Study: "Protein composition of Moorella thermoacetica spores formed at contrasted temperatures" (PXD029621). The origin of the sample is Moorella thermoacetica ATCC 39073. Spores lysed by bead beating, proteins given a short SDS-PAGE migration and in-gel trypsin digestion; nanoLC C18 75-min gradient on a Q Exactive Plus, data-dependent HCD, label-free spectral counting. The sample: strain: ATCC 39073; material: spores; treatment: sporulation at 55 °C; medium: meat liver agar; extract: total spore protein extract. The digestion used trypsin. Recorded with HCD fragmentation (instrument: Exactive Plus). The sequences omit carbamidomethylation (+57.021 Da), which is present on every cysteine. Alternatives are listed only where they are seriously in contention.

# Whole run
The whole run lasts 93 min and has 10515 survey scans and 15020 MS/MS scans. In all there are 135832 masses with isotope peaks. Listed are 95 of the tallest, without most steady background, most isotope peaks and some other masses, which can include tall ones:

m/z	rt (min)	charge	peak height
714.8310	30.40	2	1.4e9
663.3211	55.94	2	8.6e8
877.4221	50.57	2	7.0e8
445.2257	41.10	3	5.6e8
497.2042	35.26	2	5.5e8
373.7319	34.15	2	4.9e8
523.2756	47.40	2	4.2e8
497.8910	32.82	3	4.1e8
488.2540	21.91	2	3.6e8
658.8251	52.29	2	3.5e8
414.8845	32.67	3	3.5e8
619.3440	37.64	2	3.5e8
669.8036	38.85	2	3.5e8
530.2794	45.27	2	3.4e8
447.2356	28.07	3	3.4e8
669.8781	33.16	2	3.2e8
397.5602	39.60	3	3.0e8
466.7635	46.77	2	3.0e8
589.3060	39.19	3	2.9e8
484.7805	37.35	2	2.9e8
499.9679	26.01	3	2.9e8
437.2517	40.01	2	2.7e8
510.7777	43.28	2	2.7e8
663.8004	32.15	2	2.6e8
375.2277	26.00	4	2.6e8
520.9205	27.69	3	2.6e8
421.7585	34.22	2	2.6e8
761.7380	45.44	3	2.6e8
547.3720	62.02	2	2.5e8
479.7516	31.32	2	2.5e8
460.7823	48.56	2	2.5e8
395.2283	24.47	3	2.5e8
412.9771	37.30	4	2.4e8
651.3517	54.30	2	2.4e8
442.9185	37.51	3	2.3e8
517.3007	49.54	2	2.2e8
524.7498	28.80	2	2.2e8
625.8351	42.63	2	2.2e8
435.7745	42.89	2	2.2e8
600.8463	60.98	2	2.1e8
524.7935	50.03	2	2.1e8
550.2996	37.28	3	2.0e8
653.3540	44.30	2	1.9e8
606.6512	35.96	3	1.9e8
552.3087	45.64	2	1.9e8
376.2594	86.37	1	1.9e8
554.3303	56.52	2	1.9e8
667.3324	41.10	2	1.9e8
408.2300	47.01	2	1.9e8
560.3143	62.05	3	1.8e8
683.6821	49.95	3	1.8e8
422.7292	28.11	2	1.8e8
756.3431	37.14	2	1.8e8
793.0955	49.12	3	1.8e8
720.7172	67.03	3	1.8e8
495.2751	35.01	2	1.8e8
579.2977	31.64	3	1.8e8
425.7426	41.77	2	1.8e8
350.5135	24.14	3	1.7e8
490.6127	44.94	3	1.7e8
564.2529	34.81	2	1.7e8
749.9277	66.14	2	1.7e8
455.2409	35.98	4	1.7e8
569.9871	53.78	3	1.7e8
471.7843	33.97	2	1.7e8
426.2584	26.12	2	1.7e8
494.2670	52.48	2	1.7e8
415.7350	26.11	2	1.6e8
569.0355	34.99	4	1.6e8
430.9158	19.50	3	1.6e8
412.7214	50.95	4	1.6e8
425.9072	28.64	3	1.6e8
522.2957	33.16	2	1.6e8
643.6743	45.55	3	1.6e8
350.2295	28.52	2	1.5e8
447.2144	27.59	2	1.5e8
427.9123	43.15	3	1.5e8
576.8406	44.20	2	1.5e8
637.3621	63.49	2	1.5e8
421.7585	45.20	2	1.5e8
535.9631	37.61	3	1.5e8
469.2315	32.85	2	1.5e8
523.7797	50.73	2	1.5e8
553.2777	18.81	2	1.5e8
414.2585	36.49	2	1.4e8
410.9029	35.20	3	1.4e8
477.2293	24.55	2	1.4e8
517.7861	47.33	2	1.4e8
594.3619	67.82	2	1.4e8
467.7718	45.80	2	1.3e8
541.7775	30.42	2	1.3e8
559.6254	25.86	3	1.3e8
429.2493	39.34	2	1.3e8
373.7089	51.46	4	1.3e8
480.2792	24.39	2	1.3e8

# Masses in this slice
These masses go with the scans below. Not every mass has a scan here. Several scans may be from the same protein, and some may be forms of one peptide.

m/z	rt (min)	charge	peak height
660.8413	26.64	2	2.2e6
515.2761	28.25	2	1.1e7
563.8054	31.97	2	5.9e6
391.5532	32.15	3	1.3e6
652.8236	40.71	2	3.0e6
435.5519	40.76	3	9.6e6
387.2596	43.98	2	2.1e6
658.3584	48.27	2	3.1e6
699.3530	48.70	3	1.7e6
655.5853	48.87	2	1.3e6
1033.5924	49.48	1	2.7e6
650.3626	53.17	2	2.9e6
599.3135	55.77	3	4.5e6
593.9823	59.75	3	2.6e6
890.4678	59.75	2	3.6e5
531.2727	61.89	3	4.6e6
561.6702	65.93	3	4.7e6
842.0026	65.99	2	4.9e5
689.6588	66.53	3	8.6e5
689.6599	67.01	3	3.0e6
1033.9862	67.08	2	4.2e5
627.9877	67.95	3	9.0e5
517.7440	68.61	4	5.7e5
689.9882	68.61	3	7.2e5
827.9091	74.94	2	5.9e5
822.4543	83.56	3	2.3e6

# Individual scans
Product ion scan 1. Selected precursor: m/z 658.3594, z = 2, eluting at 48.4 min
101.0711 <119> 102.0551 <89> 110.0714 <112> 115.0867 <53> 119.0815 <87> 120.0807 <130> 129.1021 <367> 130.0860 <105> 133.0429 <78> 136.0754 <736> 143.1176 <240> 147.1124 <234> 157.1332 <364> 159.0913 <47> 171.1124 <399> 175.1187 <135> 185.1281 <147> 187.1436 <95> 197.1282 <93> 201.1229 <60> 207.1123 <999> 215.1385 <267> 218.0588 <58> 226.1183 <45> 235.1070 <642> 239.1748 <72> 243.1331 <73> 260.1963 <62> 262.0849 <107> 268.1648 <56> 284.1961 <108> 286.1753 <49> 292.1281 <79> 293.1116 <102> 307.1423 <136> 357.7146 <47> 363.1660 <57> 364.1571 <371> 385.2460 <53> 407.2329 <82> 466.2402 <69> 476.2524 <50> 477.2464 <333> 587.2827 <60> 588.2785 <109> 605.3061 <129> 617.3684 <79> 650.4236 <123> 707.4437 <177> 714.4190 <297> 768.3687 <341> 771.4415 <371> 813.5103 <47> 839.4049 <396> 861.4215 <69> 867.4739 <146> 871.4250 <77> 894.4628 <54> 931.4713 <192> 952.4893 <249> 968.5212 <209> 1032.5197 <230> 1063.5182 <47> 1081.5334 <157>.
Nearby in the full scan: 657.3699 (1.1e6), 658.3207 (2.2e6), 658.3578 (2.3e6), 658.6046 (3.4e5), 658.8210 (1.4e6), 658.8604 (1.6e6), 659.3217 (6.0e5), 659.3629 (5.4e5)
Identified fragments: y1-18 = 129.1021 | y1-17 = 130.0860 | imm C(cam) = 133.0429 | a2 = 143.1176 | y1 = 147.1124 | b2 = 171.1124 | y2 = 260.1963 | internal-AIT-18 = 268.1648 | b3 = 284.1961 | internal-AIT = 286.1753 | y6^2 = 357.7146 | b4 = 385.2460 | y3 = 407.2329 | y8^2 = 466.2402 | y5 = 617.3684 | y6-64 = 650.4236 | y7-64 = 707.4437 | y6 = 714.4190 | y7 = 771.4415 | y8-64 = 867.4739 | y8 = 931.4713 | y9-64 = 968.5212 | y9 = 1032.5197
Matches:
1. VAITCGPPIM[Oxidation]IK 99%
Probable second peptide in the scan: AYELAYQLGCK (2+, m/z 658.32): b2 = 235.1070 | y2 = 307.1423 | y4 = 477.2464 | y5 = 605.3061 | y6 = 768.3687 | y7 = 839.4049 | y8 = 952.4893 | y9 = 1081.5334

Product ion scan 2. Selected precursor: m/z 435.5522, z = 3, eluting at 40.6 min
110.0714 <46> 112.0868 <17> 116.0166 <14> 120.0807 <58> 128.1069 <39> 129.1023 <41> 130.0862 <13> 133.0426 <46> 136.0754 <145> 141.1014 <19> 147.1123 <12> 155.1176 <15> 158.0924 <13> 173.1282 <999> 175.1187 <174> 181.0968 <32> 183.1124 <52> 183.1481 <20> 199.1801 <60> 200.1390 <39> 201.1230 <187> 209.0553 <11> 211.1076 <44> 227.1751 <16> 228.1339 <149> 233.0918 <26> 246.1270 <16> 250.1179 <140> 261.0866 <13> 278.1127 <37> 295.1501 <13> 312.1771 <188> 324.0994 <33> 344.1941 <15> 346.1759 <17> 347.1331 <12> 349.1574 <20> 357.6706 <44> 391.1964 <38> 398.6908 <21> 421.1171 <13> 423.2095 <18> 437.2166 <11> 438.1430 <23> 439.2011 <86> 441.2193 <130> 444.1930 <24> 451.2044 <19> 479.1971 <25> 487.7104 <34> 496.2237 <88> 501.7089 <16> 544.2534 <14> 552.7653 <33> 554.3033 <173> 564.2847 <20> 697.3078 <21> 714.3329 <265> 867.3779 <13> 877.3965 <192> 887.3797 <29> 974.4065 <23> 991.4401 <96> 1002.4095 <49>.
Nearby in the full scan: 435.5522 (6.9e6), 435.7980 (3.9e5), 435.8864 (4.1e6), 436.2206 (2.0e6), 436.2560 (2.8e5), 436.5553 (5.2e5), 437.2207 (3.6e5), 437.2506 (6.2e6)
Identified fragments: imm H = 110.0714 | imm R-17 = 112.0868 | imm C(cam) = 133.0426 | imm Y = 136.0754 | y1-17 = 158.0924 | a2 = 173.1282 | y1 = 175.1187 | b2-18 = 183.1124 | internal-LI-28 = 199.1801 | internal-IN-28 = 200.1390 | b2 = 201.1230 | internal-LI = 227.1751 | internal-IN = 228.1339 | internal-NY-28 = 250.1179 | internal-NY = 278.1127 | y2-17 = 295.1501 | y2 = 312.1771 | internal-YC = 324.0994 | y5-17^2 = 349.1574 | y5^2 = 357.6706 | internal-INY = 391.1964 | y3-18 = 423.2095 | internal-NYC = 438.1430 | y6^2 = 439.2011 | y3 = 441.2193 | y7-17^2 = 487.7104 | y7^2 = 496.2237 | y8-17^2 = 544.2534 | y8^2 = 552.7653 | y4 = 554.3033 | y5-17 = 697.3078 | y5 = 714.3329 | y6 = 877.3965 | y7-17 = 974.4065 | y7 = 991.4401
Matches:
1. SLINYCIEHR 99%

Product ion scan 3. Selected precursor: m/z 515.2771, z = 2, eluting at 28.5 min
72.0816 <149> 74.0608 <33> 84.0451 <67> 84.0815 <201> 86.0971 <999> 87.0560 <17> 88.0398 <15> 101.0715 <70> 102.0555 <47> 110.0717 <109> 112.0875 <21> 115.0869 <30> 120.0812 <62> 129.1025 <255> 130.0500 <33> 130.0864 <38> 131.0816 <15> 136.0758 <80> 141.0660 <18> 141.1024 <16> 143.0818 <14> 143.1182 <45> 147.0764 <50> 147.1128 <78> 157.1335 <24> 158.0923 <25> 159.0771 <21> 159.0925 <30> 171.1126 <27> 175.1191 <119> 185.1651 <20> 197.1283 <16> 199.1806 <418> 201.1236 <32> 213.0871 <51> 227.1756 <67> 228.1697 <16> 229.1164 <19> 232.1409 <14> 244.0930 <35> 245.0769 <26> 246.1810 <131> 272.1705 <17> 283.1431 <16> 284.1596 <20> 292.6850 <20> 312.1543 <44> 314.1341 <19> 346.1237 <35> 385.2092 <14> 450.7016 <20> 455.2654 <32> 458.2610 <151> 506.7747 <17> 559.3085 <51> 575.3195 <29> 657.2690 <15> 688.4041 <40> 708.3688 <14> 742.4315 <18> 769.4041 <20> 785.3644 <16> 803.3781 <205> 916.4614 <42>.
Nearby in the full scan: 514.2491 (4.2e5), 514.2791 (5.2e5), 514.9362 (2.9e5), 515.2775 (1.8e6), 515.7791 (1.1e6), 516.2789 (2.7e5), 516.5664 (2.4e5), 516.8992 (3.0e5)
Identified fragments: imm V = 72.0816 | imm T = 74.0608 | imm E-18 = 84.0451 | imm K-17 = 84.0815 | imm L/I = 86.0971 | imm D = 88.0398 | imm E = 102.0555 | y1-18 = 129.1025 | y1-17 = 130.0864 | y1 = 147.1128 | a2 = 199.1806 | internal-ID-28 = 201.1236 | internal-PD = 213.0871 | b2 = 227.1756 | y2-18 = 228.1697 | internal-ID = 229.1164 | internal-DE = 245.0769 | y2 = 246.1810 | internal-PDV = 312.1543 | internal-TPD = 314.1341 | internal-DET = 346.1237 | y4 = 458.2610 | y5 = 559.3085 | y7-18 = 785.3644 | y7 = 803.3781 | y8 = 916.4614
Matches:
1. IIDETPDVK 99%

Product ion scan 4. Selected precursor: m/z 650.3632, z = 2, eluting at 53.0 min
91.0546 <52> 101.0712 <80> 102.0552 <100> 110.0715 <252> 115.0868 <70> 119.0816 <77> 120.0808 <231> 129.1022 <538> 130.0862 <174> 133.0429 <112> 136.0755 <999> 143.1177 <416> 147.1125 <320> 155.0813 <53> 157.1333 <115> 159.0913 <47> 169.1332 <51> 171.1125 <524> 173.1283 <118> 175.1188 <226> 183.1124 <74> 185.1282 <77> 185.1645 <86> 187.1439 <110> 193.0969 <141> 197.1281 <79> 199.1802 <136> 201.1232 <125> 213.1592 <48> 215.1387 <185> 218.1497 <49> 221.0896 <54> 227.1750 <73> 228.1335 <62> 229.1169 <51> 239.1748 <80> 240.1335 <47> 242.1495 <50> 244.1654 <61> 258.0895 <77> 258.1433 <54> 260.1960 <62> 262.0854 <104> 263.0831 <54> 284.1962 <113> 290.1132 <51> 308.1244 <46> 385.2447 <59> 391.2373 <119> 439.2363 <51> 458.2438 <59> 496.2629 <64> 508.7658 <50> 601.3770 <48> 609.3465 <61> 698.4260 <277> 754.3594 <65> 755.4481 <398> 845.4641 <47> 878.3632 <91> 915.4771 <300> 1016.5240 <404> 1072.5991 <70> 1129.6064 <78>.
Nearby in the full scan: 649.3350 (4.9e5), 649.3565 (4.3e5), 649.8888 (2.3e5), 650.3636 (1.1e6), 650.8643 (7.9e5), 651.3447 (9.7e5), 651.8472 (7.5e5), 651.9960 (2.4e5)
Against scan 1, this peptide measures about 15.99 Da lighter. The peaks in common include that scan's b2, b3, b4, y1 and y2. Moved by the same mass: scan 1's y3 to 391.2373, y5 to 601.3770, y6 to 698.4260, y7 to 755.4481, y8 to 915.4771.
Identified fragments: y1-18 = 129.1022 | y1-17 = 130.0862 | imm C(cam) = 133.0429 | a2 = 143.1177 | y1 = 147.1125 | b2 = 171.1125 | y2 = 260.1960 | b3 = 284.1962 | b4 = 385.2447 | y3 = 391.2373 | internal-PPIM = 439.2363 | y8^2 = 458.2438 | y9^2 = 508.7658 | y5 = 601.3770 | y6 = 698.4260 | y7 = 755.4481 | y8 = 915.4771 | y9 = 1016.5240 | y10 = 1129.6064
Matches:
1. VAITCGPPIMIK 99%

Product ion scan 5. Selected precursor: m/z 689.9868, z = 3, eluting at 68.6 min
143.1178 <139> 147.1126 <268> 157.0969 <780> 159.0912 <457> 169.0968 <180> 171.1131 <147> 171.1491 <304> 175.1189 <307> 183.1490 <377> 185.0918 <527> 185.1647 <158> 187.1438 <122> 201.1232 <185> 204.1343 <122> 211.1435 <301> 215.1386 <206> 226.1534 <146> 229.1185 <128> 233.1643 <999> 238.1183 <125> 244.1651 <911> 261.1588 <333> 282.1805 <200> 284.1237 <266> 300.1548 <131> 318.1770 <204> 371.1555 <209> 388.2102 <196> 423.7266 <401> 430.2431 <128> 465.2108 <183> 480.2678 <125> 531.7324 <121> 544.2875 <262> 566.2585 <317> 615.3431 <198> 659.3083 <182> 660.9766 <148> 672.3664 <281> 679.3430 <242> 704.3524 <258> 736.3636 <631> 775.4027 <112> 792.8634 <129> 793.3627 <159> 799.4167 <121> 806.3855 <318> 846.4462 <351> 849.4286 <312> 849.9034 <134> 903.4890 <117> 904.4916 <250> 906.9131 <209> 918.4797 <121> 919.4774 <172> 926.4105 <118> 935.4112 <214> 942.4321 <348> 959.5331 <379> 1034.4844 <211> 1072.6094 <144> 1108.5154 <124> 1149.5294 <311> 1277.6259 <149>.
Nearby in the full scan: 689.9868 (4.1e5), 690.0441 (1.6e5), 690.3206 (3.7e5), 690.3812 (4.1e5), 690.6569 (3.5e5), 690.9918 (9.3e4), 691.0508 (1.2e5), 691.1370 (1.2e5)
Identified fragments: y1 = 147.1126 | a2 = 157.0969 | imm W = 159.0912 | b2 = 185.0918 | y2-18 = 226.1534 | b3-18 = 238.1183 | y2 = 244.1651 | internal-PAD = 284.1237 | internal-ADL = 300.1548 | b4 = 371.1555 | y3 = 430.2431 | y4 = 544.2875 | y9-18^2 = 566.2585 | y5 = 659.3083 | y16^3 = 660.9766 | y12^2 = 792.8634 | y12^2+i = 793.3627 | y6 = 806.3855 | y14^2 = 906.9131 | y7 = 919.4774 | y15^2 = 942.4321 | y8 = 1034.4844 | y9 = 1149.5294 | y10 = 1277.6259
Matches:
1. SPADLCFKDDLFN[Deamidated]NWPK 95%

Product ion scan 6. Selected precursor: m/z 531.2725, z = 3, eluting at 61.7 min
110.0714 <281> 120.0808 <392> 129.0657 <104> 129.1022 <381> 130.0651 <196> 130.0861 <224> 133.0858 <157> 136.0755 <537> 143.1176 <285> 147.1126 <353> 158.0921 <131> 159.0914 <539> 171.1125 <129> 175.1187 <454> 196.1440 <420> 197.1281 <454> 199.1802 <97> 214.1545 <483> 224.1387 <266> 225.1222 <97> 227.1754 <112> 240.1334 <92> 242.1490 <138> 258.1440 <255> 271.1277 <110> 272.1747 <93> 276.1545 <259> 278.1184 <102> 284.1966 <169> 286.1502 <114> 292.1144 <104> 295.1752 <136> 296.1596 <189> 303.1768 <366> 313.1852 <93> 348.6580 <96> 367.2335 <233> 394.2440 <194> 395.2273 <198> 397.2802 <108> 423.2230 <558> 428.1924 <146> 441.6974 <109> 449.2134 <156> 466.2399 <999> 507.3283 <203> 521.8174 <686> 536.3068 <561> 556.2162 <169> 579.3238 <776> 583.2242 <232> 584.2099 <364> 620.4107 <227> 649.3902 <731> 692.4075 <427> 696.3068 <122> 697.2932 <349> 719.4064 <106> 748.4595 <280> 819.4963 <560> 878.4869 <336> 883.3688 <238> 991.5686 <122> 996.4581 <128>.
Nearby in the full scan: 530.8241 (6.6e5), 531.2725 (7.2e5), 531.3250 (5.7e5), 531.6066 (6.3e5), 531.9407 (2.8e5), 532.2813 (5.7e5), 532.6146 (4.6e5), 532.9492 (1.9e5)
Identified fragments: imm H = 110.0714 | imm Y = 136.0755 | y1-17 = 158.0921 | imm W = 159.0914 | y1 = 175.1187 | y3-17 = 286.1502 | b5-18^2 = 292.1144 | y3 = 303.1768 | b6-18^2 = 348.6580 | b7-18^2 = 441.6974 | y4-17 = 449.2134 | y4 = 466.2399 | y5 = 579.3238 | b5-18 = 583.2242 | b5-17 = 584.2099 | y6 = 692.4075 | b6-18 = 696.3068 | b6-17 = 697.2932 | y7 = 878.4869 | b7-17 = 883.3688 | y8 = 991.5686 | b8-17 = 996.4581
Matches:
1. QDYGHLWIIYGAR 99%

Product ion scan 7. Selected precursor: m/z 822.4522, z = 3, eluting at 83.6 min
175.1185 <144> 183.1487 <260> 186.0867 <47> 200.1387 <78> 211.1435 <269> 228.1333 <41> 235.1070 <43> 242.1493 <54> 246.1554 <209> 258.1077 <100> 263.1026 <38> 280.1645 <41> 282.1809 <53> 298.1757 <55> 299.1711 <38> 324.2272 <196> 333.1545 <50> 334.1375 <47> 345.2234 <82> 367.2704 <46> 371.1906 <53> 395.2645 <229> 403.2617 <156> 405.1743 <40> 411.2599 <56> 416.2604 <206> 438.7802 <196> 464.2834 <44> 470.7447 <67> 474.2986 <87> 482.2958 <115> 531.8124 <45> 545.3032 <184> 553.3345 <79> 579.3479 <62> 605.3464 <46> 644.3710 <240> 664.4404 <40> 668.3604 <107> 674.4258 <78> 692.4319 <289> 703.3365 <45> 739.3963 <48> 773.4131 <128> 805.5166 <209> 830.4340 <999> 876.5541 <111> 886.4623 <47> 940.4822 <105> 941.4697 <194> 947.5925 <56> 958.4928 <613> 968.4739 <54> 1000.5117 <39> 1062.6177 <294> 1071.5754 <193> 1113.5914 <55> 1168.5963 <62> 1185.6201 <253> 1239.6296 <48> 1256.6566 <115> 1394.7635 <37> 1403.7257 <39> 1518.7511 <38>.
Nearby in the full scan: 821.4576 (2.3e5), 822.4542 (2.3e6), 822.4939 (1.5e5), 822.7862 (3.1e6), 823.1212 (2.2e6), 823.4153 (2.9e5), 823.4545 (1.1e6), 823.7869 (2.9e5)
Identified fragments: y1 = 175.1185 | a2 = 183.1487 | internal-AN = 186.0867 | internal-NL-28 = 200.1387 | b2 = 211.1435 | internal-NL = 228.1333 | internal-DF-28 = 235.1070 | internal-LQ = 242.1493 | y2 = 246.1554 | internal-AAD = 258.1077 | internal-DF = 263.1026 | internal-PSL-18 = 280.1645 | internal-IAP = 282.1809 | internal-PSL = 298.1757 | internal-ANL = 299.1711 | b3 = 324.2272 | internal-FAN = 333.1545 | internal-ADF = 334.1375 | y3 = 345.2234 | a4 = 367.2704 | internal-LAAD = 371.1906 | b4 = 395.2645 | internal-AADF = 405.1743 | internal-PSLL = 411.2599 | y4 = 416.2604 | y9-18^2 = 470.7447 | internal-PSLLA = 482.2958 | y5 = 545.3032 | internal-PSLLAA = 553.3345 | b6 = 579.3479 | y6 = 644.3710 | a7 = 664.4404 | b7-18 = 674.4258 | b7 = 692.4319 | y7 = 773.4131 | b8 = 805.5166 | y8 = 830.4340 | b9 = 876.5541 | y9-18 = 940.4822 | y9-17 = 941.4697 | b10 = 947.5925 | y9 = 958.4928 | b11 = 1062.6177 | y10 = 1071.5754 | y11-17 = 1168.5963 | y11 = 1185.6201 | y12-17 = 1239.6296 | y12 = 1256.6566 | b14 = 1394.7635 | y13 = 1403.7257 | y14 = 1518.7511
Matches:
1. PIIAPSLLAADFANLQGEVEAVAR 98%

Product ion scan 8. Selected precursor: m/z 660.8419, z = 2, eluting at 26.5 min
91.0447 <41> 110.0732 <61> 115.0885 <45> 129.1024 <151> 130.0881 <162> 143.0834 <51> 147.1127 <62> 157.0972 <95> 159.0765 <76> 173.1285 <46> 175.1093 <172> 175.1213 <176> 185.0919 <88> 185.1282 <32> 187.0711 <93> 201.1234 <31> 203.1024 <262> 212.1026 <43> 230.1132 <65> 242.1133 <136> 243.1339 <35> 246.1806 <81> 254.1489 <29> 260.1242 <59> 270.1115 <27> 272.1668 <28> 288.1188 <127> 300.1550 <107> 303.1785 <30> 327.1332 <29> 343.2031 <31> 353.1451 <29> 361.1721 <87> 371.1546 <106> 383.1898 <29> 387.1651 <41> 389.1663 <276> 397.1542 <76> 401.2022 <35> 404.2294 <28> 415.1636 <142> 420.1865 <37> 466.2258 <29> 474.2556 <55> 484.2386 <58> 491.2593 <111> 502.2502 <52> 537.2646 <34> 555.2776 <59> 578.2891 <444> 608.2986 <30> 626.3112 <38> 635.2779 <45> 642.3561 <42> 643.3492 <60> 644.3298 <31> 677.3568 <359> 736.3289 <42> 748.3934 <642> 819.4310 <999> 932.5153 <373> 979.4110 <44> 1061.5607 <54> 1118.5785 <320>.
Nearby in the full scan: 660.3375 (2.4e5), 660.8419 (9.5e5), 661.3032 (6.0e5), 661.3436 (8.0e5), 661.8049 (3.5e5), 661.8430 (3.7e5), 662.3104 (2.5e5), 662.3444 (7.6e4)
Identified fragments: internal-TG = 159.0765 | a2 = 175.1093 | y1 = 175.1213 | b2-18 = 185.0919 | internal-IA = 185.1282 | internal-GE = 187.0711 | b2 = 203.1024 | b3-18 = 242.1133 | internal-EI = 243.1339 | b3 = 260.1242 | internal-TGE = 288.1188 | internal-GEI = 300.1550 | y2 = 303.1785 | a4 = 361.1721 | b4-18 = 371.1546 | b4 = 389.1663 | internal-TGEI = 401.2022 | y3 = 404.2294 | a5 = 474.2556 | b5-18 = 484.2386 | y4 = 491.2593 | b5 = 502.2502 | b6-18 = 555.2776 | y5 = 578.2891 | b7-18 = 626.3112 | b7 = 644.3298 | y6 = 677.3568 | y7 = 748.3934 | y8 = 819.4310 | y9 = 932.5153 | y10 = 1061.5607 | y11 = 1118.5785
Matches:
1. TTGEIAAVSSTQR 99%
Probable second peptide in the scan: AASLNETGSAHTY (2+, m/z 661.30): b3 = 230.1132 | y3 = 420.1865 | y6 = 635.2779 | y7 = 736.3289 | y9 = 979.4110

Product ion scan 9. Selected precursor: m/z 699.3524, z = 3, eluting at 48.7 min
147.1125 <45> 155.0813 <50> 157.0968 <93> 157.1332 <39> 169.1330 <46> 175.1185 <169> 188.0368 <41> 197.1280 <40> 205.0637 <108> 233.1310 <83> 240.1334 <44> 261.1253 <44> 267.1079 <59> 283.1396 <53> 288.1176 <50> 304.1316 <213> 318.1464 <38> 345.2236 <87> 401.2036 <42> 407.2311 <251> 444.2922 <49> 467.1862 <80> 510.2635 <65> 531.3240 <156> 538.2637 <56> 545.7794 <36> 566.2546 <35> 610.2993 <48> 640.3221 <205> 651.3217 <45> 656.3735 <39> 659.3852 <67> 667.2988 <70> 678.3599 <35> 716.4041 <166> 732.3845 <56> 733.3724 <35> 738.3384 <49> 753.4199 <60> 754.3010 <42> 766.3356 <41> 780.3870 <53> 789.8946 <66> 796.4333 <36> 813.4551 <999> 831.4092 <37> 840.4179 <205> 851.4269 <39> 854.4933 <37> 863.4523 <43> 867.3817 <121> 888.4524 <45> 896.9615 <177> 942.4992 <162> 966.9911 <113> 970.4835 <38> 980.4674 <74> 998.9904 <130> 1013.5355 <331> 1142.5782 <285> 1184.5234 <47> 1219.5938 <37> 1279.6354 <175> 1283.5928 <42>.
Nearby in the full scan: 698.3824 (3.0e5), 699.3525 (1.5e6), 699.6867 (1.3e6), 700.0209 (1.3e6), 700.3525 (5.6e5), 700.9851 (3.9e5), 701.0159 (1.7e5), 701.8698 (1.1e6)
Identified fragments: internal-PG = 155.0813 | b2 = 157.0968 | y1 = 175.1185 | internal-GM[Oxidation] = 205.0637 | internal-M[Oxidation]L-28 = 233.1310 | b3-64 = 240.1334 | internal-M[Oxidation]L = 261.1253 | internal-HE = 267.1079 | internal-PGQ = 283.1396 | internal-TDA = 288.1176 | b3 = 304.1316 | internal-GM[Oxidation]L = 318.1464 | y3 = 345.2236 | internal-LTDA = 401.2036 | y8^2 = 407.2311 | y4 = 444.2922 | internal-HEAE = 467.1862 | y5 = 531.3240 | y12^2 = 640.3221 | y6 = 659.3852 | y7 = 716.4041 | y14^2 = 732.3845 | y15^2 = 789.8946 | y8-17 = 796.4333 | y8 = 813.4551 | y16-18^2 = 831.4092 | y16^2 = 840.4179 | y17-17^2 = 888.4524 | y17^2 = 896.9615 | y9 = 942.4992 | y19-64^2 = 966.9911 | y18^2 = 970.4835 | y19^2 = 998.9904 | y10 = 1013.5355 | y11 = 1142.5782 | b12-64 = 1219.5938 | y12 = 1279.6354 | b12 = 1283.5928
Matches:
1. VGM[Oxidation]LTDALHEAEPGQSVGIR 99%

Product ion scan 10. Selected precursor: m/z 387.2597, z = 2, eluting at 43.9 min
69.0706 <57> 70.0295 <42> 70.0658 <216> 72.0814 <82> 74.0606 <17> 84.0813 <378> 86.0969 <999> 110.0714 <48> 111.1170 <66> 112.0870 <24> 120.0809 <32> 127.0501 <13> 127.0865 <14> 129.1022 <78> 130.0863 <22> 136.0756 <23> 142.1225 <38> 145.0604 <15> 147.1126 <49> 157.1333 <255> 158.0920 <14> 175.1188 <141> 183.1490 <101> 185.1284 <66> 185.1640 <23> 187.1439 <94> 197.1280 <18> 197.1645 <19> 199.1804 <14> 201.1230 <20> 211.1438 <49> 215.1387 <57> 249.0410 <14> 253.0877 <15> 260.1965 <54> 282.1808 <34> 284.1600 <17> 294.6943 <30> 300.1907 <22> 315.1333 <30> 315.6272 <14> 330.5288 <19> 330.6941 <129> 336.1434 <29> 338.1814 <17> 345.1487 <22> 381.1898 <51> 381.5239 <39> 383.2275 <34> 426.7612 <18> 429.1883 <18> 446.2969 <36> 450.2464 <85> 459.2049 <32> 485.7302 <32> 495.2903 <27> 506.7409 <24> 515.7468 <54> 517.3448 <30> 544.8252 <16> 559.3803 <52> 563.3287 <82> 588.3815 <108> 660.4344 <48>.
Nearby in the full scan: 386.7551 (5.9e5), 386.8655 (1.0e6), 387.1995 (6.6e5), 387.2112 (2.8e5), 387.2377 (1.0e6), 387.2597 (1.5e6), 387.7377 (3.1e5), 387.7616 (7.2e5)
Identified fragments: imm V = 72.0814 | imm T = 74.0606 | imm K-17 = 84.0813 | imm L/I = 86.0969 | y1-18 = 129.1022 | y1-17 = 130.0863 | y1 = 147.1126 | a2 = 187.1439 | b2-18 = 197.1280 | b2 = 215.1387 | y2 = 260.1965 | internal-LSV-18 = 282.1808 | internal-LSV = 300.1907 | y4 = 446.2969 | y5 = 559.3803 | y6 = 660.4344
Matches:
1. ITLSVIK 99%

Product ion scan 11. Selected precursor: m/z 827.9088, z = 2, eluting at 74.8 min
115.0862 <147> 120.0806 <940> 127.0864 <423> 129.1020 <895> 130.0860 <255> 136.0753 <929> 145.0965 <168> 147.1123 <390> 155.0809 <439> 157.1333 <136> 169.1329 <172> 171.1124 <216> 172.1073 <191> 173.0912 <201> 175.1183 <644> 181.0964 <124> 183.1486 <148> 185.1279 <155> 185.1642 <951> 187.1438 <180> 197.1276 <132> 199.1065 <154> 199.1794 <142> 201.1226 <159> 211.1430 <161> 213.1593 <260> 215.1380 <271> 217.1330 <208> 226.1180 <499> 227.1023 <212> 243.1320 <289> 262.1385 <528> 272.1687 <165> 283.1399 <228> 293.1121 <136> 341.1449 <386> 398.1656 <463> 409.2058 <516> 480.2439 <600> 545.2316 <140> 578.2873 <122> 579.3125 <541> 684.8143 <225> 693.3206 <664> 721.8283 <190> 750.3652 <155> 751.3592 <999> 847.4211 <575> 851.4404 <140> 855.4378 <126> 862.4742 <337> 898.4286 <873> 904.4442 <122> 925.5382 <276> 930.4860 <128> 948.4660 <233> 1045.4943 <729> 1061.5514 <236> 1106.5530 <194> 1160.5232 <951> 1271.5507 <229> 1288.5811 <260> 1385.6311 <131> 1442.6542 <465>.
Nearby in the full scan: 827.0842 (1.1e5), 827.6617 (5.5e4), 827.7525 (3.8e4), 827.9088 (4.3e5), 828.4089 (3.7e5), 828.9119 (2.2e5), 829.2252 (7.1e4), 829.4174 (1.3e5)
Identified fragments: imm F = 120.0806 | internal-GP-28 = 127.0864 | y1-18 = 129.1020 | y1-17 = 130.0860 | y1 = 147.1123 | internal-GP = 155.0809 | internal-VA = 171.1124 | a2 = 185.1642 | b2 = 213.1593 | internal-PQ = 226.1180 | y2 = 262.1385 | internal-GPQ = 283.1399 | internal-PQD = 341.1449 | internal-GPQD = 398.1656 | y3 = 409.2058 | y4 = 480.2439 | y5 = 579.3125 | y12^2 = 693.3206 | y13^2 = 721.8283 | y7 = 751.3592 | y8 = 898.4286 | y9 = 1045.4943 | y10 = 1160.5232 | y11-17 = 1271.5507 | y11 = 1288.5811 | y12 = 1385.6311 | y13 = 1442.6542
Matches:
1. LVGPQDFFGDVAFDK 99%

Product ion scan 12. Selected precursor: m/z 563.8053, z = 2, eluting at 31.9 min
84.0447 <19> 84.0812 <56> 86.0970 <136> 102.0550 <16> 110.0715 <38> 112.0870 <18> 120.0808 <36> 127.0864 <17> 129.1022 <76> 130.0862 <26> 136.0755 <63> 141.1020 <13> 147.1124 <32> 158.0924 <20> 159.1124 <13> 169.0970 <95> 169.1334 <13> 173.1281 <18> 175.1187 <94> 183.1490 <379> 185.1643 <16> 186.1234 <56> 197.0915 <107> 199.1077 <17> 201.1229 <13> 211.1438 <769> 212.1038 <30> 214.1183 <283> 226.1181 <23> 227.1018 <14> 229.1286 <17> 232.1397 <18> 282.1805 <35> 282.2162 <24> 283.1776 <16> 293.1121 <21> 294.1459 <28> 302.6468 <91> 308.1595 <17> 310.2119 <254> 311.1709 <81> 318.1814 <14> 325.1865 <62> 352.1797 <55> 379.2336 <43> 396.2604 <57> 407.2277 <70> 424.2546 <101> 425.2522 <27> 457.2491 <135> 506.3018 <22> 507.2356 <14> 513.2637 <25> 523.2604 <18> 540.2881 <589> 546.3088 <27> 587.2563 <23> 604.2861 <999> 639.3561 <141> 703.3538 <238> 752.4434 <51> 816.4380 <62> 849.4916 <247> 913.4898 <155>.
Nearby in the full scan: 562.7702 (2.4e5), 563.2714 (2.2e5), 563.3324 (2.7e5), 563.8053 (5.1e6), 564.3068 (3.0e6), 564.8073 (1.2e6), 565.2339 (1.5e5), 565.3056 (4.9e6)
Identified fragments: imm Q-17 = 84.0447 | imm L/I = 86.0970 | imm R-17 = 112.0870 | y1-17 = 158.0924 | y1 = 175.1187 | internal-PL-28 = 183.1490 | a2 = 186.1234 | b2-17 = 197.0915 | internal-PL = 211.1438 | internal-NP = 212.1038 | b2 = 214.1183 | internal-PQ = 226.1181 | y2 = 232.1397 | a3 = 283.1776 | b3-17 = 294.1459 | y5^2 = 302.6468 | internal-PLV = 310.2119 | b3 = 311.1709 | internal-NPL = 325.1865 | y6^2 = 352.1797 | a4 = 396.2604 | b4-17 = 407.2277 | b4 = 424.2546 | y8-64^2 = 425.2522 | y8^2 = 457.2491 | b5-17 = 506.3018 | y4 = 507.2356 | y5-64 = 540.2881 | y5-17 = 587.2563 | y5 = 604.2861 | y6-64 = 639.3561 | y6 = 703.3538 | y7-64 = 752.4434 | y7 = 816.4380 | y8-64 = 849.4916 | y8 = 913.4898
Matches:
1. VNPLVPQM[Oxidation]GR 99%

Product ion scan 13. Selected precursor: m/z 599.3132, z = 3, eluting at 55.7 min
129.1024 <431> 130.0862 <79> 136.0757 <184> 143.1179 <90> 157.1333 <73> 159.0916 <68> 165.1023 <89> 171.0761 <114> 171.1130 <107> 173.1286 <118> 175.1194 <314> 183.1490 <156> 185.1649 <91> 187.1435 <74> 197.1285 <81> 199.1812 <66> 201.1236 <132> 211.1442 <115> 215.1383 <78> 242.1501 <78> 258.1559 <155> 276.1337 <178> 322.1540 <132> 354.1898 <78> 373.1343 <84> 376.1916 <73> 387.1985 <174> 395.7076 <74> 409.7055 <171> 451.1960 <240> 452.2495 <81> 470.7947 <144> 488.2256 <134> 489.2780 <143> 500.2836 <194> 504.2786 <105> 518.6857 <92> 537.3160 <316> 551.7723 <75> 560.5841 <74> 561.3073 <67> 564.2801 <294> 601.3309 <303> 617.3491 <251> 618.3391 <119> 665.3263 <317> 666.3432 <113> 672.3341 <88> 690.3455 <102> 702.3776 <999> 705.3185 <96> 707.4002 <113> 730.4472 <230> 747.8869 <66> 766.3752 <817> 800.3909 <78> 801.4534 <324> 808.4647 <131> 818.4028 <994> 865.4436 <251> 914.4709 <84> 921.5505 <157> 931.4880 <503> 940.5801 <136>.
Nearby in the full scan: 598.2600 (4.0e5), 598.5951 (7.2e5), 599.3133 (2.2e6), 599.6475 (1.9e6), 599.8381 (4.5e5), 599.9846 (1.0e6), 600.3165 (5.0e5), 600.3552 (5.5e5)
Identified fragments: a2 = 143.1179 | b2 = 171.1130 | y1 = 175.1194 | y2-64 = 258.1559 | y2 = 322.1540 | internal-DEQ = 373.1343 | y3-64 = 387.1985 | b7^2 = 409.7055 | y3 = 451.1960 | y4-64 = 500.2836 | b5 = 561.3073 | y4 = 564.2801 | y5-64 = 601.3309 | y5 = 665.3263 | b6-18 = 672.3341 | b6 = 690.3455 | y6-64 = 702.3776 | y6 = 766.3752 | b7-18 = 800.3909 | b7 = 818.4028 | y7 = 865.4436 | b8 = 931.4880
Matches:
1. LGFKDEQIVTTLEM[Oxidation]R 99%

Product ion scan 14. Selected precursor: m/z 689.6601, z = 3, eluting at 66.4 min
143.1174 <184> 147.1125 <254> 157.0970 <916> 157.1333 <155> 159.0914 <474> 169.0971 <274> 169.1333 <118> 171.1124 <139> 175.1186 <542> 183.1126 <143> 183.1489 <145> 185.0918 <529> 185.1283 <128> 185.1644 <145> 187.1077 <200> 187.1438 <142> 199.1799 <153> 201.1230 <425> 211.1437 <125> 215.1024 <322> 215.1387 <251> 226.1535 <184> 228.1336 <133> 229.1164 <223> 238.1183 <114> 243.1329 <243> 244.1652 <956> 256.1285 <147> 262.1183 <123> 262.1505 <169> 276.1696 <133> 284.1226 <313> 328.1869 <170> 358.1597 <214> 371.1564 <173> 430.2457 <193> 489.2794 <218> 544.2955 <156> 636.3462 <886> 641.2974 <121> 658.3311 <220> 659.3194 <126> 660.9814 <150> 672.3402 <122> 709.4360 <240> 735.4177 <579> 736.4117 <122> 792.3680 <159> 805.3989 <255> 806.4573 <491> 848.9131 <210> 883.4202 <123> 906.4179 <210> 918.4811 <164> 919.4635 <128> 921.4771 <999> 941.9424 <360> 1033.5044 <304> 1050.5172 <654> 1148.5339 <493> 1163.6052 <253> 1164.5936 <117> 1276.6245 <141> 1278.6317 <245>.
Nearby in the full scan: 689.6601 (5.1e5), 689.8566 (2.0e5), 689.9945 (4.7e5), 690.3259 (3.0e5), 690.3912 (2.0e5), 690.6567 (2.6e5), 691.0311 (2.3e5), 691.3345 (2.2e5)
Compared with scan 5, the neutral mass is about 0.98 Da lighter. Recurring here: that scan's b2, b4, y1, y2 and y3. Shifted by that mass: scan 5's y5 to 658.3311, y6 to 805.3989, y7 to 918.4811, y8 to 1033.5044, y9 to 1148.5339.
Identified fragments: y1 = 147.1125 | a2 = 157.0970 | imm W = 159.0914 | b2 = 185.0918 | y2-18 = 226.1535 | a3 = 228.1336 | b3-18 = 238.1183 | y2 = 244.1652 | b3 = 256.1285 | internal-PAD = 284.1226 | b4 = 371.1564 | y3 = 430.2457 | y5-17 = 641.2974 | y5 = 658.3311 | y12^2 = 792.3680 | y6 = 805.3989 | y13^2 = 848.9131 | y14^2 = 906.4179 | y7 = 918.4811 | y15^2 = 941.9424 | y8 = 1033.5044 | y9 = 1148.5339 | y10 = 1276.6245
Matches:
1. SPADLCFKDDLFNNWPK 99%

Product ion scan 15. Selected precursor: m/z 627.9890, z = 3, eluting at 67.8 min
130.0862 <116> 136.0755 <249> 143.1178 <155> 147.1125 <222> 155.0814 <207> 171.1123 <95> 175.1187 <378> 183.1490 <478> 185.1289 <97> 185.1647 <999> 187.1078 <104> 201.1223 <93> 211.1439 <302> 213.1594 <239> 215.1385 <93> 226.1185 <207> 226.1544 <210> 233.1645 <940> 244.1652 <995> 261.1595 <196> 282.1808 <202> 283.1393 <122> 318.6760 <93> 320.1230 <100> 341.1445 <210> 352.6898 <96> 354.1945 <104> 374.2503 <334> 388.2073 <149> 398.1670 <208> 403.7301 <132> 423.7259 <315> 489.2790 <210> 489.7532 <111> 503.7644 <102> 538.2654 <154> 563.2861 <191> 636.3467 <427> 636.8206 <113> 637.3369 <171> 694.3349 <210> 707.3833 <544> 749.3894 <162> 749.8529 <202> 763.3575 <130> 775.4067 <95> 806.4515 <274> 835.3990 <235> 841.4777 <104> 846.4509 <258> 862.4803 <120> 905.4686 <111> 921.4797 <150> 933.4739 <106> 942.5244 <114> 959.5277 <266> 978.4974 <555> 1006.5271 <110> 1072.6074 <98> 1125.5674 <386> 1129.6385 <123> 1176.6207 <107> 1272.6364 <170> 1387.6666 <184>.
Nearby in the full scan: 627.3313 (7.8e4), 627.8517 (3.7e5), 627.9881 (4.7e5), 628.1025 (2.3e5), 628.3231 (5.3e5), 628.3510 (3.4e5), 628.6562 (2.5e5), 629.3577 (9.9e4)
Relative to scan 11, the neutral mass is about 227.14 Da heavier. Shared peaks include that scan's b2. Shifted by that mass: that scan's y1 to 374.2503 (y3 here), y2 to 489.2790 (y4 here), y3 to 636.3467 (y5 here), y4 to 707.3833 (y6 here), y5 to 806.4515 (y7 here).
Identified fragments: internal-VA-28 = 143.1178 | internal-GP = 155.0814 | internal-VA = 171.1123 | y1 = 175.1187 | a2 = 185.1647 | b2 = 213.1594 | internal-PQ = 226.1185 | internal-GPQ = 283.1393 | y5^2 = 318.6760 | internal-FGD = 320.1230 | internal-PQD = 341.1445 | y6^2 = 354.1945 | y3 = 374.2503 | internal-GPQD = 398.1670 | y7^2 = 403.7301 | y4 = 489.2790 | y9^2 = 489.7532 | y14^3 = 538.2654 | y10^2 = 563.2861 | y5 = 636.3467 | y11^2 = 636.8206 | y12^2 = 694.3349 | y6 = 707.3833 | y13-17^2 = 749.8529 | y7 = 806.4515 | y15^2 = 835.3990 | y8 = 921.4797 | y9 = 978.4974 | y10 = 1125.5674 | y11 = 1272.6364 | y12 = 1387.6666
Matches:
1. LVGPQDFFGDVAFDKAR 99%

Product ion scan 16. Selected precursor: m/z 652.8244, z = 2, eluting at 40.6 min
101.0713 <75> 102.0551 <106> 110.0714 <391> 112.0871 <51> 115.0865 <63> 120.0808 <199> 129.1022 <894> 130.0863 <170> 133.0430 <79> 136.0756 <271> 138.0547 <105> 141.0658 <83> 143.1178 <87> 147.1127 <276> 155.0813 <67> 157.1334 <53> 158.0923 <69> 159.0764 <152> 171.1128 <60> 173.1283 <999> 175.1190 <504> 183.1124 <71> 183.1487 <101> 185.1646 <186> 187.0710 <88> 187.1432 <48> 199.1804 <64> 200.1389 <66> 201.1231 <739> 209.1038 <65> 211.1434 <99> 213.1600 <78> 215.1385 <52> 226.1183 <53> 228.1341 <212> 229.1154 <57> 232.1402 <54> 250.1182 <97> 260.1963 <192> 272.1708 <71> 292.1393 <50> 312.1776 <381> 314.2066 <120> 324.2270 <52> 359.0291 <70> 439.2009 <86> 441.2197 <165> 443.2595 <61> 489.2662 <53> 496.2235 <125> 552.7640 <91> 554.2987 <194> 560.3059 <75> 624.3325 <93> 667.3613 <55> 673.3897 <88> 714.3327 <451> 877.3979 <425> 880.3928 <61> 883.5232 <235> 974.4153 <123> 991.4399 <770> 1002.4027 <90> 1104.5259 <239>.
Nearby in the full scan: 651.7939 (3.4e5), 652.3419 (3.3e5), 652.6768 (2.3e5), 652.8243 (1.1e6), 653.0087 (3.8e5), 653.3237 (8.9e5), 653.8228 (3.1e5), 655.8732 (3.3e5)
The same neutral mass as scan 2, in a different charge state and at about the same time. The peaks in common include scan 2's y3, y4, y5, y6, y6^2, y7, y7^2 and y8^2.
Identified fragments: imm E = 102.0551 | imm H = 110.0714 | imm R-17 = 112.0871 | imm C(cam) = 133.0430 | imm Y = 136.0756 | y1-17 = 158.0923 | a2 = 173.1283 | y1 = 175.1190 | b2-18 = 183.1124 | internal-IN-28 = 200.1389 | b2 = 201.1231 | internal-IN = 228.1341 | y2 = 312.1776 | b3 = 314.2066 | y6^2 = 439.2009 | y3 = 441.2197 | y7^2 = 496.2235 | y8^2 = 552.7640 | y4 = 554.2987 | y5 = 714.3327 | y6 = 877.3979 | y7-17 = 974.4153 | y7 = 991.4399 | y8 = 1104.5259
Matches:
1. SLINYCIEHR 99%

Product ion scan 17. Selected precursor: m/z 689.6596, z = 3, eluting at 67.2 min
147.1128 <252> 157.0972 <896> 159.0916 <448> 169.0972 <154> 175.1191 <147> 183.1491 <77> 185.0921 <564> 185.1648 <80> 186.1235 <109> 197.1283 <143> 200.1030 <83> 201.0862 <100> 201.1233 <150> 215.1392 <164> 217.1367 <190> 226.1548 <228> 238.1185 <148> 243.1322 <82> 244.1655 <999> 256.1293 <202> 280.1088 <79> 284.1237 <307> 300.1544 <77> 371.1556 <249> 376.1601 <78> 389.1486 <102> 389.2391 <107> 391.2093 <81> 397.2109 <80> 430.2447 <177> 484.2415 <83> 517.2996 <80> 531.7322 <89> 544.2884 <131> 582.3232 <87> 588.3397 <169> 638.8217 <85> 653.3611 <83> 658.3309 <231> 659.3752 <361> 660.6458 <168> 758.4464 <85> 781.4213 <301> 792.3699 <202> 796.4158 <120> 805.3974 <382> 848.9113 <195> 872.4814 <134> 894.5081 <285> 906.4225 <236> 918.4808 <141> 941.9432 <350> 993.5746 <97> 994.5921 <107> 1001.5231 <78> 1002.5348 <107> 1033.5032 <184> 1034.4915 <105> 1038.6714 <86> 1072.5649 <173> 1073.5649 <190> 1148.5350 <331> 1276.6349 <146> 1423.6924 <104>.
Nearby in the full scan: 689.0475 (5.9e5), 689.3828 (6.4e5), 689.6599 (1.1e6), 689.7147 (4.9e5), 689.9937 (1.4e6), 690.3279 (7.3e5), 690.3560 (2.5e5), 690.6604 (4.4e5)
Same precursor as scan 14. Shared peaks include that scan's y7, y8, y9, y10, y12^2, y13^2, y14^2 and y15^2.
Identified fragments: y1 = 147.1128 | a2 = 157.0972 | imm W = 159.0916 | internal-PA = 169.0972 | b2 = 185.0921 | b3-18 = 238.1185 | y2 = 244.1655 | b3 = 256.1293 | internal-PAD = 284.1237 | internal-ADL = 300.1544 | b4 = 371.1556 | internal-FNN = 376.1601 | internal-DLC = 389.1486 | internal-PADL = 397.2109 | y3 = 430.2447 | b5 = 484.2415 | y4 = 544.2884 | y10^2 = 638.8217 | y5 = 658.3309 | y16^3 = 660.6458 | y12^2 = 792.3699 | y6 = 805.3974 | y13^2 = 848.9113 | y14^2 = 906.4225 | y7 = 918.4808 | y15^2 = 941.9432 | y8 = 1033.5032 | y9 = 1148.5350 | y10 = 1276.6349 | y11 = 1423.6924
Matches:
1. SPADLCFKDDLFNNWPK 99%
Probable second peptide in the scan: KPELNAQLVAENVAAQLEK (3+, m/z 689.05): b2 = 226.1548 | y3 = 389.2391 | y4 = 517.2996 | b5 = 582.3232 | b6 = 653.3611 | y6 = 659.3752 | b7 = 781.4213 | y8 = 872.4814 | b8 = 894.5081 | b9 = 993.5746 | y9 = 1001.5231 | y10 = 1072.5649

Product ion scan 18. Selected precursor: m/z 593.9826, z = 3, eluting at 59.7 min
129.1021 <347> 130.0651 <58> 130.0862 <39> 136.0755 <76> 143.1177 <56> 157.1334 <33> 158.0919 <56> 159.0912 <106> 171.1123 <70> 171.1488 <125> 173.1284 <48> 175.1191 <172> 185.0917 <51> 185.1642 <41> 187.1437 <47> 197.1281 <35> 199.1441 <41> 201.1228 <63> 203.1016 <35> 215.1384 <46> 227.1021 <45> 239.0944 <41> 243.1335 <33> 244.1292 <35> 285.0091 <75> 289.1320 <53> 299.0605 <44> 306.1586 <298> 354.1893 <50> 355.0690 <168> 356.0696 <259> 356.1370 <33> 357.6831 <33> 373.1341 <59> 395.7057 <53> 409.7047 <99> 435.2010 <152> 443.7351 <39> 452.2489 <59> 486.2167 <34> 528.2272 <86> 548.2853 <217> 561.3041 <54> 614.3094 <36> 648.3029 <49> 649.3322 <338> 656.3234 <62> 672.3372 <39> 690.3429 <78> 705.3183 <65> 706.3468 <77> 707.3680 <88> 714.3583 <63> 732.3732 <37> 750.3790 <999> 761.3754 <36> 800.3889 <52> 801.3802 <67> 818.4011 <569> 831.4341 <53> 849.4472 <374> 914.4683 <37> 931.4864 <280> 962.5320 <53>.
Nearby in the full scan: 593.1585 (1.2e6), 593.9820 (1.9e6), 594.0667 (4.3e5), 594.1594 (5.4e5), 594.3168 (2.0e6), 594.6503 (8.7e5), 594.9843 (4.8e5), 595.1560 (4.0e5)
Compared with scan 13, the neutral mass is about 15.99 Da lighter. The peaks in common include that scan's b2, b5, b6, b7, b7^2, b8 and y1. Shifted by that mass: that scan's y2 to 306.1586, y3 to 435.2010, y4 to 548.2853, y5 to 649.3322, y6 to 750.3790.
Identified fragments: a2 = 143.1177 | y1-17 = 158.0919 | b2 = 171.1123 | internal-VT-28 = 173.1284 | y1 = 175.1191 | internal-TT-18 = 185.0917 | internal-TL-28 = 187.1437 | internal-TL-18 = 197.1281 | internal-VT = 201.1228 | internal-TT = 203.1016 | internal-TL = 215.1384 | internal-LE = 243.1335 | internal-KD = 244.1292 | y2-17 = 289.1320 | y2 = 306.1586 | internal-DEQ = 373.1341 | b7^2 = 409.7047 | y3 = 435.2010 | internal-DEQI = 486.2167 | y4 = 548.2853 | b5 = 561.3041 | y5 = 649.3322 | b6-18 = 672.3372 | b6 = 690.3429 | y6-18 = 732.3732 | y6 = 750.3790 | b7-18 = 800.3889 | b7-17 = 801.3802 | b7 = 818.4011 | y7-18 = 831.4341 | y7 = 849.4472 | b8 = 931.4864 | y8 = 962.5320
Matches:
1. LGFKDEQIVTTLEMR 99%

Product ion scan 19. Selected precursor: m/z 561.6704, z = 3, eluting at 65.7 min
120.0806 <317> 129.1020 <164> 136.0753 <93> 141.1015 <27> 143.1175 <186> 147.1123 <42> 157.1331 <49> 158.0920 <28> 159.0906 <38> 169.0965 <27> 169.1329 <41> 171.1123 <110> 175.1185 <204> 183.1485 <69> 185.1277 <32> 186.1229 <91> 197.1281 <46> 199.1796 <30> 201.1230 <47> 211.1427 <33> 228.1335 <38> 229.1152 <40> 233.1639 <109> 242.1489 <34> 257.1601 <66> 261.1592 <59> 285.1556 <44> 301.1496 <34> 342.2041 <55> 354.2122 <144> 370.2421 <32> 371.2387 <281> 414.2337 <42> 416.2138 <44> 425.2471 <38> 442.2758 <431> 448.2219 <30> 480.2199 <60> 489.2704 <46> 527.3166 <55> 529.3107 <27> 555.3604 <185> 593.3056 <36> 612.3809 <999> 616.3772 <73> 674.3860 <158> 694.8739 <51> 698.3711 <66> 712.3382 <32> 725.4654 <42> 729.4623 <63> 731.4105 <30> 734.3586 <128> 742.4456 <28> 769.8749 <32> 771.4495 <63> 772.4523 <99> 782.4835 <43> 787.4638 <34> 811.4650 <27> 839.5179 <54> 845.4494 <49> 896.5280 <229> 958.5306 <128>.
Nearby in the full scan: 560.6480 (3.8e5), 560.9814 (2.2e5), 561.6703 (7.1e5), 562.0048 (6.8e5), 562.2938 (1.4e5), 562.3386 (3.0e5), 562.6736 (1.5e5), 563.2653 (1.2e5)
Identified fragments: imm F = 120.0806 | internal-IG-28 = 143.1175 | internal-LA-28 = 157.1331 | y1-17 = 158.0920 | b2-17 = 169.0965 | internal-PV-28 = 169.1329 | internal-IG = 171.1123 | y1 = 175.1185 | internal-LA = 185.1277 | b2 = 186.1229 | internal-PV = 197.1281 | internal-DL-28 = 201.1230 | internal-IGG = 228.1335 | internal-DL = 229.1152 | internal-LF-28 = 233.1639 | internal-GLA = 242.1489 | y2-17 = 257.1601 | internal-LF = 261.1592 | internal-IGGG = 285.1556 | b3 = 301.1496 | internal-DLL = 342.2041 | y3-17 = 354.2122 | y3 = 371.2387 | b4 = 414.2337 | y4-17 = 425.2471 | y4 = 442.2758 | internal-DLLF = 489.2704 | b5 = 527.3166 | y5 = 555.3604 | y6 = 612.3809 | b6 = 674.3860 | y7 = 725.4654 | y8 = 782.4835 | b7 = 787.4638 | y10 = 896.5280 | b10 = 958.5306
Matches:
1. GKDLLFIGGGIGLAPVR 99%

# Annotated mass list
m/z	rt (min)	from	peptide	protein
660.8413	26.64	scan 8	TTGEIAAVSSTQR	fbp
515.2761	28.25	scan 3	IIDETPDVK	Oxidoreductase FAD/NAD(P)-binding protein (Q2RKA6)
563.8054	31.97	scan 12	VNPLVPQM[Oxidation]GR	Oxidoreductase FAD/NAD(P)-binding protein (Q2RKA6)
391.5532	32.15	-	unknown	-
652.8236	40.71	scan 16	SLINYCIEHR	Oxidoreductase FAD/NAD(P)-binding protein (Q2RKA6)
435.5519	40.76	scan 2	SLINYCIEHR	Oxidoreductase FAD/NAD(P)-binding protein (Q2RKA6)
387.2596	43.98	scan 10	ITLSVIK	fbp
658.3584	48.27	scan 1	VAITCGPPIM[Oxidation]IK	Oxidoreductase FAD/NAD(P)-binding protein (Q2RKA6)
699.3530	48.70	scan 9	VGM[Oxidation]LTDALHEAEPGQSVGIR	Oxidoreductase FAD/NAD(P)-binding protein (Q2RKA6)
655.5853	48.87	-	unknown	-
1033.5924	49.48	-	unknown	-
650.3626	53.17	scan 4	VAITCGPPIMIK	Oxidoreductase FAD/NAD(P)-binding protein (Q2RKA6)
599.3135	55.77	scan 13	LGFKDEQIVTTLEM[Oxidation]R	Oxidoreductase FAD/NAD(P)-binding protein (Q2RKA6)
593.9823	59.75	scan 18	LGFKDEQIVTTLEMR	Oxidoreductase FAD/NAD(P)-binding protein (Q2RKA6)
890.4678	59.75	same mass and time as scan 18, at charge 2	LGFKDEQIVTTLEMR	Oxidoreductase FAD/NAD(P)-binding protein (Q2RKA6)
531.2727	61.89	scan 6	QDYGHLWIIYGAR	Oxidoreductase FAD/NAD(P)-binding protein (Q2RKA6)
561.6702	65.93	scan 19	GKDLLFIGGGIGLAPVR	Oxidoreductase FAD/NAD(P)-binding protein (Q2RKA6)
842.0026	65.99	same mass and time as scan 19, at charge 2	GKDLLFIGGGIGLAPVR	Oxidoreductase FAD/NAD(P)-binding protein (Q2RKA6)
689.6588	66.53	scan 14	SPADLCFKDDLFNNWPK	Oxidoreductase FAD/NAD(P)-binding protein (Q2RKA6)
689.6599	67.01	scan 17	SPADLCFKDDLFNNWPK	Oxidoreductase FAD/NAD(P)-binding protein (Q2RKA6)
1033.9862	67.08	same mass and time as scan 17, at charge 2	SPADLCFKDDLFNNWPK	Oxidoreductase FAD/NAD(P)-binding protein (Q2RKA6)
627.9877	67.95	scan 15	LVGPQDFFGDVAFDKAR	fbp
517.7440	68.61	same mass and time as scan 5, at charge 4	SPADLCFKDDLFN[Deamidated]NWPK	Oxidoreductase FAD/NAD(P)-binding protein (Q2RKA6)
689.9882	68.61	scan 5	SPADLCFKDDLFN[Deamidated]NWPK	Oxidoreductase FAD/NAD(P)-binding protein (Q2RKA6)
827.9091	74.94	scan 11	LVGPQDFFGDVAFDK	fbp
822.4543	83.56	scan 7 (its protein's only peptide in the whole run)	PIIAPSLLAADFANLQGEVEAVAR	rpe (rests on one peptide)

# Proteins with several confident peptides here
- Scans 1, 2, 3, 4, 5, 6, 9, 12, 13, 14, 16, 17, 18 and 19: 9 peptides of Oxidoreductase FAD/NAD(P)-binding protein (Moth_0816, Q2RKA6). These scans cover residues 7-16, 20-28, 77-96, 110-166, 205-216 and 225-239 of its 276 residues.
- Scans 8, 10, 11 and 15: 4 peptides of Fructose-1,6-bisphosphate aldolase/phosphatase (fbp, Q2RG86). These scans cover residues 5-11, 207-219 and 302-318 of its 379 residues.